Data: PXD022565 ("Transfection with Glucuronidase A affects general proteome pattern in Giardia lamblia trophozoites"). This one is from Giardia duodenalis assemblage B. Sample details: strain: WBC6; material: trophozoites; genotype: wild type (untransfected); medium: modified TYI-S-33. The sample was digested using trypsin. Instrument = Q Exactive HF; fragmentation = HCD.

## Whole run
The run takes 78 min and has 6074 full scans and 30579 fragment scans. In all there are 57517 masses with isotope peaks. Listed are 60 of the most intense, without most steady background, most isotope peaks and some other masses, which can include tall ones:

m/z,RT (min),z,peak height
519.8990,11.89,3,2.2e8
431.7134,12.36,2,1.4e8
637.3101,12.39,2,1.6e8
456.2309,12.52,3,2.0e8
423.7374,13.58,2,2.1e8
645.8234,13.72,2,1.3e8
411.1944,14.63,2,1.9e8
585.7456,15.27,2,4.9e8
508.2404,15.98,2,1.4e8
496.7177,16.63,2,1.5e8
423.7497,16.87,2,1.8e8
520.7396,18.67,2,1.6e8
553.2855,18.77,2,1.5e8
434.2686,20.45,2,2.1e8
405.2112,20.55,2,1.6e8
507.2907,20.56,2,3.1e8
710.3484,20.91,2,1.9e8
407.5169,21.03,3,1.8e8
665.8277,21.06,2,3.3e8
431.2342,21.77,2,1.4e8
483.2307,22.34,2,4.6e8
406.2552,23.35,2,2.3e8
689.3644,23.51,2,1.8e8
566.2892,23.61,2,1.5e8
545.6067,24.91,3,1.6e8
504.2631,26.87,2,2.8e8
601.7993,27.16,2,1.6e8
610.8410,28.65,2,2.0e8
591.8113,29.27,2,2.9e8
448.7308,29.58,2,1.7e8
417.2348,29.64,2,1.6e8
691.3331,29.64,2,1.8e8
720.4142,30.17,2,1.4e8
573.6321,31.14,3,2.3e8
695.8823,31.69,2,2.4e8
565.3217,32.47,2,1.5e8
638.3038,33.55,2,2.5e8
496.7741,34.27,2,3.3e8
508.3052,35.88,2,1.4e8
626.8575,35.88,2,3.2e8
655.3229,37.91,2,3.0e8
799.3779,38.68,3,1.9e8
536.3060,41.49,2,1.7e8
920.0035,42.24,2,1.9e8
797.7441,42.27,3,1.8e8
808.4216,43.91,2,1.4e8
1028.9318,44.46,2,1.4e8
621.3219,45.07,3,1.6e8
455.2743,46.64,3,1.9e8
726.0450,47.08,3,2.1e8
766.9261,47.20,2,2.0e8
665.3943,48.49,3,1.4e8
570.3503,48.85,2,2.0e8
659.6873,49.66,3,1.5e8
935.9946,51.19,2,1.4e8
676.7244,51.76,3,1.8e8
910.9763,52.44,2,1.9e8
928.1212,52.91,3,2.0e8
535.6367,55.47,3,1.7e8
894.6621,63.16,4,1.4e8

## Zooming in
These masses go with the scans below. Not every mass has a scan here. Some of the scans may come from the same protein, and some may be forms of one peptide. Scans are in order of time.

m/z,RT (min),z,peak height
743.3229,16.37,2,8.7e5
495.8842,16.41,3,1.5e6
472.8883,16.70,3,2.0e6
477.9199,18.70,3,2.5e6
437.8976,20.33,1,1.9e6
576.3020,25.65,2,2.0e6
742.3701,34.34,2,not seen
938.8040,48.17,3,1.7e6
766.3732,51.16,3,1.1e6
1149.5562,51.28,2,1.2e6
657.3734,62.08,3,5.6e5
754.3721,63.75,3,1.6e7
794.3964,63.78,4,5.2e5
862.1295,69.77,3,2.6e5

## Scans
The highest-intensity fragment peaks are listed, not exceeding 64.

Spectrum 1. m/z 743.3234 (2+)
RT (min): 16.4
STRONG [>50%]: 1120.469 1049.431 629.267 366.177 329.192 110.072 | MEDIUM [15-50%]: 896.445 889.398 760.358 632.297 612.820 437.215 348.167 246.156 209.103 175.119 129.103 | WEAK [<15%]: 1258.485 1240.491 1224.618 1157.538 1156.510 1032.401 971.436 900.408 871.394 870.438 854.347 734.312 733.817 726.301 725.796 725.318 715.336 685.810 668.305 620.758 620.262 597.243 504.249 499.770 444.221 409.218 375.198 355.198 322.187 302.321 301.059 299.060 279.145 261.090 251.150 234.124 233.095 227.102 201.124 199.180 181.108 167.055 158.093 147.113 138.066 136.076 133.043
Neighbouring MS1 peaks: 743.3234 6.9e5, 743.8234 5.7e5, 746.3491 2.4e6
Peaks accounted for: 175.119 -> y1+, 246.156 -> y2+, 375.198 -> y3+, 632.297 -> y6+, 760.358 -> y7+, 889.398 -> y8+, 1049.431 -> y9+, 1120.469 -> y10+, 629.267 -> y11++, 685.810 -> y12++, 366.177 -> b3+, 437.215 -> b4+, 597.243 -> b5+, 854.347 -> b7+, 1240.491 -> b11+, 158.093 -> y1-NH3+, 871.394 -> y8-H2O+, 1032.401 -> y9-NH3+, 620.262 -> y11-H2O++, 348.167 -> b3-H2O+, 201.124 -> a2+, 409.218 -> a4+, 734.312 -> precursor-H2O++, 181.108 -> internal HA-CO, 209.103 -> internal HA, 251.150 -> internal LH, 322.187 -> internal LHA, 110.072 -> immonium H, 133.043 -> immonium C(cam), 620.758 -> y11-H2O++ 13C
Peptide candidates:
1) DLHAC[Carbamidomethyl]EQGAEEAR (firm)

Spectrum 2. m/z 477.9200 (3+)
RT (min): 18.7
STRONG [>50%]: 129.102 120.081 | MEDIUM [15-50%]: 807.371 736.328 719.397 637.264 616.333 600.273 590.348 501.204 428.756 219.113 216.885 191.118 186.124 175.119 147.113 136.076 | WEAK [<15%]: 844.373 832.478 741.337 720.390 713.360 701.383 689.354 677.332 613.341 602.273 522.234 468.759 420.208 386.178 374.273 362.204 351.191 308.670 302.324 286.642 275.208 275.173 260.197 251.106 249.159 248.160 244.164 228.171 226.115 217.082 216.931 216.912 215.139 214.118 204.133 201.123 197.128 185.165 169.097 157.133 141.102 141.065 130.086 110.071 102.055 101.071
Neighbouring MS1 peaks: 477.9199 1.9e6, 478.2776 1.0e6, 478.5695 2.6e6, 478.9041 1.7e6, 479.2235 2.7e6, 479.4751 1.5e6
Peaks accounted for: 147.113 -> y1+, 275.208 -> y2+, 374.273 -> y3+, 590.348 -> y5+, 719.397 -> y6+, 832.478 -> y7+, 386.178 -> b3+, 501.204 -> b4+, 251.106 -> b4++, 600.273 -> b5+, 713.360 -> b6+, 129.102 -> y1-H2O+, 130.086 -> y1-NH3+, 701.383 -> y6-H2O+, 351.191 -> y6-H2O++, 102.055 -> immonium E
Peptide candidates:
1) DRNDVLESEVKK (firm)
Probably mixed in: FAVDC[Carbamidomethyl]SAGK [z=2] - 204.133 -> y2+, 219.113 -> b2+, 275.173 -> y3+, 362.204 -> y4+, 522.234 -> y5+, 637.264 -> y6+, 736.328 -> y7+, 807.371 -> y8+

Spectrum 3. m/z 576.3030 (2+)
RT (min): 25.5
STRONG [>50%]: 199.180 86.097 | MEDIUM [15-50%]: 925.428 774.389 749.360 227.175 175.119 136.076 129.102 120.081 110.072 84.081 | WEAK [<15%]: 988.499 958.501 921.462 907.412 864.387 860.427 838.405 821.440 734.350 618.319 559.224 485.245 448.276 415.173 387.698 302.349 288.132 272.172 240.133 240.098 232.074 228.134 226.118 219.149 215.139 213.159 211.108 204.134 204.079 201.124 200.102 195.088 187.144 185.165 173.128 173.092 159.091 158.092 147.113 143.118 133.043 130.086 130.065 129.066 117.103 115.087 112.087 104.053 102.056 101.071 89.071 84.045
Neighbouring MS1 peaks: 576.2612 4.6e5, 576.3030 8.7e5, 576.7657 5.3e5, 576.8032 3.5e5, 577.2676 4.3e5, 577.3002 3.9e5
Peaks accounted for: 147.113 -> y1+, 448.276 -> y4+, 925.428 -> y9+, 227.175 -> b2+, 129.102 -> y1-H2O+, 130.086 -> y1-NH3+, 907.412 -> y9-H2O+, 199.180 -> a2+, 84.081 -> immonium K-NH3, 86.097 -> immonium L/I, 104.053 -> immonium M
Peptide candidates:
1) LISGSMDSTIK (good)
Protein: Beta'-coat protein (QR46_3737, A0A132NQH9)

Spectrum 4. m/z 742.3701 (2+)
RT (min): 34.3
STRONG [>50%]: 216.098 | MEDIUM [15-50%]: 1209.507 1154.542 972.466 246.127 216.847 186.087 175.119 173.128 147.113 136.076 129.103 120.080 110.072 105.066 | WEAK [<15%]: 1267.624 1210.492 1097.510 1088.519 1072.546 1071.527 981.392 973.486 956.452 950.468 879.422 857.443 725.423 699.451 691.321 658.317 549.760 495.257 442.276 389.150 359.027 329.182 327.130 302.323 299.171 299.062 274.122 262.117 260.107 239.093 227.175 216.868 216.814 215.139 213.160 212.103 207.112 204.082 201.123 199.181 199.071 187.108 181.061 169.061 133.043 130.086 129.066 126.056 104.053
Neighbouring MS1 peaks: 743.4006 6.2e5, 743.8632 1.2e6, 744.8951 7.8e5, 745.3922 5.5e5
Peaks accounted for: 147.113 -> y1+, 495.257 -> y4+, 658.317 -> y5+, 1097.510 -> y9+, 1154.542 -> y10+, 1267.624 -> y11+, 216.098 -> b2+, 329.182 -> b3+, 129.103 -> y1-H2O+, 130.086 -> y1-NH3+, 199.071 -> b2-NH3+, 299.171 -> internal QIG, 327.130 -> internal PND, 136.076 -> immonium Y
Peptide candidates:
1) SQIGPNDIYNAYK as its M+1 isotope (firm)
Protein: DNA-directed RNA polymerase subunit (QR46_1940, A0A132NVH2)

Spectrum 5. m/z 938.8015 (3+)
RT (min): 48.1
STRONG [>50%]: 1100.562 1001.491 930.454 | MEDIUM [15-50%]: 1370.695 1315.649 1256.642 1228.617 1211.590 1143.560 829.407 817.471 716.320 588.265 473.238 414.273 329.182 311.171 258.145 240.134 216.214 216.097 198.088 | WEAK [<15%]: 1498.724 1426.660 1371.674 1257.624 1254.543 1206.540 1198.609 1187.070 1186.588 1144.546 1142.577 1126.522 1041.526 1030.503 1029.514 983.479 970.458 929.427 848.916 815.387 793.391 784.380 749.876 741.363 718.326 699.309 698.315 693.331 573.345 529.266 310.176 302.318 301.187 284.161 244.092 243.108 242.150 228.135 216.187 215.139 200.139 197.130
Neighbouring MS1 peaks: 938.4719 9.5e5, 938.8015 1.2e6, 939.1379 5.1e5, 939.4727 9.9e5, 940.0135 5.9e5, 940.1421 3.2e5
Peaks accounted for: 310.176 -> y2+, 473.238 -> y3+, 588.265 -> y4+, 716.320 -> y5+, 829.407 -> y6+, 930.454 -> y7+, 1001.491 -> y8+, 1100.562 -> y9+, 1228.617 -> y10+, 1315.649 -> y11+, 258.145 -> b3+, 329.182 -> b4+, 1029.514 -> b10+, 1143.560 -> b11+, 1256.642 -> b12+, 1370.695 -> b13+, 749.876 -> b14++, 793.391 -> b15++, 698.315 -> y5-H2O+, 983.479 -> y8-H2O+, 1211.590 -> y10-NH3+, 240.134 -> b3-H2O+, 311.171 -> b4-H2O+, 1126.522 -> b11-NH3+, 741.363 -> b14-NH3++, 784.380 -> b15-H2O++, 301.187 -> a4+, 197.130 -> internal LT-H2O, 198.088 -> internal QS-H2O, 200.139 -> internal NL-CO, 215.139 -> internal LT, 216.097 -> internal QS, 228.135 -> internal NL, 242.150 -> internal LQ, 243.108 -> internal NQ, 244.092 -> internal QD
Peptide candidates:
1) LGSALTFMHANLNQSQVATLQDYYK as its M+1 isotope (firm)

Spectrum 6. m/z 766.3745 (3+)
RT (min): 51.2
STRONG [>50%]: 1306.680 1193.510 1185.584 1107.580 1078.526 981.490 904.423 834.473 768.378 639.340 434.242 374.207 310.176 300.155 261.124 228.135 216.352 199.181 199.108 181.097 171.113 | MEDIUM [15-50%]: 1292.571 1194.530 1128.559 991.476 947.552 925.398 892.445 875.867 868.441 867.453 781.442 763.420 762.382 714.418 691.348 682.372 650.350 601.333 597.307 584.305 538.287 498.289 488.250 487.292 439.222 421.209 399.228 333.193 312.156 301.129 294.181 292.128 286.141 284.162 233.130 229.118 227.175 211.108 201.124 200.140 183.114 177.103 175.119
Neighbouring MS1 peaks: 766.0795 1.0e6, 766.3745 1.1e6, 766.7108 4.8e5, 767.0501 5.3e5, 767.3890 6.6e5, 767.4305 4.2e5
Peaks accounted for: 333.193 -> y2+, 434.242 -> y3+, 597.307 -> y4+, 904.423 -> y7+, 1193.510 -> y10+, 1292.571 -> y11+, 228.135 -> b2+, 488.250 -> b4+, 601.333 -> b5+, 714.418 -> b6+, 1306.680 -> b11+, 211.108 -> b2-NH3+, 584.305 -> b5-NH3+, 200.140 -> a2+, 374.207 -> internal PYI, 487.292 -> internal PYIL
Peptide candidates:
1) INPYILYQVDSSGSYYTWK (firm)

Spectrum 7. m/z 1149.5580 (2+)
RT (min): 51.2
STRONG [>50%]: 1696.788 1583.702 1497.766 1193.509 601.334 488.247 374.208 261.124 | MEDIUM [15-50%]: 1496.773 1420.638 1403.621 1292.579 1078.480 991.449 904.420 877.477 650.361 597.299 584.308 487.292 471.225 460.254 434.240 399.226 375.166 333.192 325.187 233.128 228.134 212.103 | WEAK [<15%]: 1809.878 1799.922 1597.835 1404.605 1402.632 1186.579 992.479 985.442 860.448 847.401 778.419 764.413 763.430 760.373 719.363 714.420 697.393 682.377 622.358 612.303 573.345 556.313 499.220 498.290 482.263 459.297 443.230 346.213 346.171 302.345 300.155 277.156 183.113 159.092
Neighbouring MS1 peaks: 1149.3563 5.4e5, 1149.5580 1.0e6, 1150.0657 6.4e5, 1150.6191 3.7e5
Peaks accounted for: 333.192 -> y2+, 434.240 -> y3+, 597.299 -> y4+, 760.373 -> y5+, 847.401 -> y6+, 904.420 -> y7+, 991.449 -> y8+, 1078.480 -> y9+, 1193.509 -> y10+, 1292.579 -> y11+, 1420.638 -> y12+, 1583.702 -> y13+, 1696.788 -> y14+, 1809.878 -> y15+, 228.134 -> b2+, 325.187 -> b3+, 488.247 -> b4+, 601.334 -> b5+, 714.420 -> b6+, 877.477 -> b7+, 1402.632 -> y12-H2O+, 1403.621 -> y12-NH3+, 471.225 -> b4-NH3+, 584.308 -> b5-NH3+, 697.393 -> b6-NH3+, 860.448 -> b7-NH3+, 460.254 -> a4+, 212.103 -> internal NP, 233.128 -> internal PY-CO, 261.124 -> internal PY, 277.156 -> internal YI, 374.208 -> internal PYI, 375.166 -> internal NPY, 487.292 -> internal PYIL, 778.419 -> internal PYILYQ, 159.092 -> immonium W
Peptide candidates:
1) INPYILYQVDSSGSYYTWK as its M+1 isotope (firm)

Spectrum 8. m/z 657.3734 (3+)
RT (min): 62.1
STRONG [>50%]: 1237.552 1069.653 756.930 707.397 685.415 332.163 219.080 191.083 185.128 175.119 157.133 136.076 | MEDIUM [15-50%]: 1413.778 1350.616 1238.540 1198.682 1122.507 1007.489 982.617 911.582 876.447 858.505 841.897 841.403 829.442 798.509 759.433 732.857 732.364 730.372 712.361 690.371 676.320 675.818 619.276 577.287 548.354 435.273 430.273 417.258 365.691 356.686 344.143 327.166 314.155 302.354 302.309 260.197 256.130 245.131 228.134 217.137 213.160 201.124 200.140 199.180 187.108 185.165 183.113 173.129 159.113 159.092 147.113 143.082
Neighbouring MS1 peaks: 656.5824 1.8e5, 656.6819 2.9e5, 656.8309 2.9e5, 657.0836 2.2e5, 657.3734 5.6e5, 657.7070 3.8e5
Peaks accounted for: 175.119 -> y1+, 435.273 -> y3+, 548.354 -> y4+, 685.415 -> y5+, 911.582 -> y7+, 982.617 -> y8+, 1069.653 -> y9+, 1198.682 -> y10+, 1413.778 -> y13+, 707.397 -> y13++, 756.930 -> y14++, 185.128 -> b2+, 157.133 -> a2+
Peptide candidates:
1) IASSVVGGTESALIHILFR (firm)
Protein: DNA-directed RNA polymerase subunit (QR46_1940, A0A132NVH2)
Probably mixed in: KVTEANSVISMLIDDMWIC[Carbamidomethyl]NKR [z=4] - 417.258 -> y3+, 577.287 -> y4+, 690.371 -> y5+, 730.372 -> b7+, 829.442 -> b8+, 876.447 -> y6+, 1007.489 -> y7+, 1237.552 -> y9+

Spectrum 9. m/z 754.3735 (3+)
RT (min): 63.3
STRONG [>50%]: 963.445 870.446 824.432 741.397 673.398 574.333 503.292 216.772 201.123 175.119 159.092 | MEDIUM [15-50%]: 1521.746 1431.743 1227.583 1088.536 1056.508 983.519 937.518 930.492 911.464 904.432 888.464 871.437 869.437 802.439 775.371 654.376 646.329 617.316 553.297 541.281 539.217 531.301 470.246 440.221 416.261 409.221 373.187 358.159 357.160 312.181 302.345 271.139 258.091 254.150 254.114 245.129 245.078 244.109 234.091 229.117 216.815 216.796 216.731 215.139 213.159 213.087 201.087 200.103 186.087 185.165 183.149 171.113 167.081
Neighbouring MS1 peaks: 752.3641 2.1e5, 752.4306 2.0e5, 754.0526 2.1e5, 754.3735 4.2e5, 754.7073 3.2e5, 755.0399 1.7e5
Peaks accounted for: 175.119 -> y1+, 312.181 -> y2+, 541.281 -> y4+, 654.376 -> y5+, 741.397 -> y6+, 870.446 -> y7+, 983.519 -> y8+, 1227.583 -> y10+, 1521.746 -> y12+, 200.103 -> b2+, 271.139 -> b3+, 254.114 -> b3-NH3+, 869.437 -> b8-H2O+, 357.160 -> internal PC[Carbamidomethyl]V, 358.159 -> internal DEI, 373.187 -> internal C[Carbamidomethyl]VL, 470.246 -> internal PC[Carbamidomethyl]VL, 539.217 -> internal FFDE
Peptide candidates:
1) QAAPC[Carbamidomethyl]VLFFDEIESITQHR (firm)

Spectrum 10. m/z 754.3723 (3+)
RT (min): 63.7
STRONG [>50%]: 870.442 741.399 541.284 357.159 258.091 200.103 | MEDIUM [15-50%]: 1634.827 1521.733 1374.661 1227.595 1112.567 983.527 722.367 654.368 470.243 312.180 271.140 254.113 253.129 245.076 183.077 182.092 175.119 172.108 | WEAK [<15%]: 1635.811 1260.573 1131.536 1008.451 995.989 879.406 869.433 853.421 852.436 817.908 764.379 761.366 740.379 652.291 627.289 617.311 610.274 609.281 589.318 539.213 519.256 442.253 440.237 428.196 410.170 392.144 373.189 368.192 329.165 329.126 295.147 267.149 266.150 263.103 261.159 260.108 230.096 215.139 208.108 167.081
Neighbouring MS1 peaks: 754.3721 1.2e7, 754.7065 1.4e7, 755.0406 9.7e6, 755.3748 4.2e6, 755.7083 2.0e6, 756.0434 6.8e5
Same precursor as scan 9 and at about the same time. The peaks in common include that scan's y2+, y4+, y5+, y6+, y7+, y8+, y10+ and y12+.
Peaks accounted for: 175.119 -> y1+, 312.180 -> y2+, 440.237 -> y3+, 541.284 -> y4+, 654.368 -> y5+, 741.399 -> y6+, 870.442 -> y7+, 983.527 -> y8+, 1112.567 -> y9+, 1227.595 -> y10+, 1374.661 -> y11+, 1521.733 -> y12+, 761.366 -> y12++, 1634.827 -> y13+, 817.908 -> y13++, 995.989 -> y16++, 200.103 -> b2+, 271.140 -> b3+, 368.192 -> b4+, 627.289 -> b6+, 740.379 -> b7+, 852.436 -> y7-H2O+, 853.421 -> y7-NH3+, 182.092 -> b2-H2O+, 183.077 -> b2-NH3+, 253.129 -> b3-H2O+, 254.113 -> b3-NH3+, 609.281 -> b6-H2O+, 722.367 -> b7-H2O+, 869.433 -> b8-H2O+, 1131.536 -> b10-H2O+, 1260.573 -> b11-H2O+, 172.108 -> a2+, 215.139 -> internal IT, 230.096 -> internal PC[Carbamidomethyl]-CO, 245.076 -> internal DE, 258.091 -> internal PC[Carbamidomethyl], 260.108 -> internal C[Carbamidomethyl]V, 261.159 -> internal LF, 263.103 -> internal FD, 329.126 -> internal APC[Carbamidomethyl], 357.159 -> internal PC[Carbamidomethyl]V, 373.189 -> internal C[Carbamidomethyl]VL, 392.144 -> internal FDE, 410.170 -> internal FFD, 428.196 -> internal APC[Carbamidomethyl]V, 470.243 -> internal PC[Carbamidomethyl]VL, 539.213 -> internal FFDE, 617.311 -> internal PC[Carbamidomethyl]VLF, 764.379 -> internal PC[Carbamidomethyl]VLFF
Peptide candidates:
1) QAAPC[Carbamidomethyl]VLFFDEIESITQHR (firm)

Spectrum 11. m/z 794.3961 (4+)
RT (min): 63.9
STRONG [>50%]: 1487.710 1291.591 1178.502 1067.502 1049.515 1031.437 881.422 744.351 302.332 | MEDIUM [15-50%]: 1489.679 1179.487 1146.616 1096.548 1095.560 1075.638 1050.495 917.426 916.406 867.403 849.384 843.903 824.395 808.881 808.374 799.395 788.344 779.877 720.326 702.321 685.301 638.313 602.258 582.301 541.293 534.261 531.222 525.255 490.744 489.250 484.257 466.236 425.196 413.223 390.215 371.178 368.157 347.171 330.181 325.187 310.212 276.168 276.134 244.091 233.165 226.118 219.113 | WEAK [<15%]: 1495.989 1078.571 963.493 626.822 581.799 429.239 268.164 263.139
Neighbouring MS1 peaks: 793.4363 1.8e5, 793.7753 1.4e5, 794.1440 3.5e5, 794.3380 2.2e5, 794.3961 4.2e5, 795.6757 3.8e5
Peaks accounted for: -
Peptide candidates: not identified

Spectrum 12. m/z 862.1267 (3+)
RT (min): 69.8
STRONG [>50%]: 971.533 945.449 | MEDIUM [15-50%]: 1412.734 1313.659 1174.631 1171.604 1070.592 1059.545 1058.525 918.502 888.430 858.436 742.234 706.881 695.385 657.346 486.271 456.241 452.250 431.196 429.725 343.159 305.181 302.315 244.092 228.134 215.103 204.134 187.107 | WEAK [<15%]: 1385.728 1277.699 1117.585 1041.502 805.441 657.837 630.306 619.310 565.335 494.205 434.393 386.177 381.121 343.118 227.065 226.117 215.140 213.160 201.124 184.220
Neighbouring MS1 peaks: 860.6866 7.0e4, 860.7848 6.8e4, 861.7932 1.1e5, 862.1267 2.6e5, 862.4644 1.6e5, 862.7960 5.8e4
Peaks accounted for: 204.134 -> y2+, 305.181 -> y3+, 452.250 -> y4+, 565.335 -> y5+, 888.430 -> y7+, 945.449 -> y8+, 1058.525 -> y9+, 1171.604 -> y10+, 1385.728 -> y12+, 386.177 -> b3+, 695.385 -> b6+, 858.436 -> b7+, 429.725 -> b7++, 971.533 -> b8+, 486.271 -> b8++, 1070.592 -> b9+, 657.346 -> b11++, 1412.734 -> b12+, 706.881 -> b12++, 187.107 -> y2-NH3+, 1041.502 -> y9-NH3+, 213.160 -> internal IV, 215.103 -> internal DV, 228.134 -> internal VQ, 244.092 -> internal QD, 343.159 -> internal VQD, 381.121 -> internal GC[Carbamidomethyl]Y, 494.205 -> internal LGC[Carbamidomethyl]Y
Peptide candidates:
1) DNRPIVYIVQDVLLGC[Carbamidomethyl]YLFTGK as its M+1 isotope (firm)
Protein: DNA-directed RNA polymerase subunit (QR46_1940, A0A132NVH2)

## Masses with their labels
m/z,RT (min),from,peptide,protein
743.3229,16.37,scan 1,DLHAC[Carbamidomethyl]EQGAEEAR,-
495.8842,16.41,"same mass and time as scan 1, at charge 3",DLHAC[Carbamidomethyl]EQGAEEAR,-
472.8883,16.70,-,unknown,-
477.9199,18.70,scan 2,DRNDVLESEVKK,-
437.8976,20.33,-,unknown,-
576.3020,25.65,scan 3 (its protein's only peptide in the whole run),LISGSMDSTIK,Beta'-coat protein (A0A132NQH9) (rests on one peptide)
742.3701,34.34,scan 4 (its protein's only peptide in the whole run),SQIGPNDIYNAYK as its M+1 isotope,DNA-directed RNA polymerase subunit (A0A132NVH2) (rests on one peptide)
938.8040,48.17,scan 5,LGSALTFMHANLNQSQVATLQDYYK as its M+1 isotope,-
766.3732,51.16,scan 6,INPYILYQVDSSGSYYTWK,-
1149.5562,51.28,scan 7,INPYILYQVDSSGSYYTWK as its M+1 isotope,-
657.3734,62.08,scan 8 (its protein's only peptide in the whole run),IASSVVGGTESALIHILFR,DNA-directed RNA polymerase subunit (A0A132NVH2) (rests on one peptide)
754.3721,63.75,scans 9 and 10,QAAPC[Carbamidomethyl]VLFFDEIESITQHR,-
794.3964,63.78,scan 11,unknown,-
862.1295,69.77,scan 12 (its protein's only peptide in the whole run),DNRPIVYIVQDVLLGC[Carbamidomethyl]YLFTGK as its M+1 isotope,DNA-directed RNA polymerase subunit (A0A132NVH2) (rests on one peptide)

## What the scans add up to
- Scans 4, 8 and 12: 3 peptides of DNA-directed RNA polymerase subunit (QR46_1940, A0A132NVH2). These scans cover residues 293-305, 533-554 and 741-759 of its 2077 residues.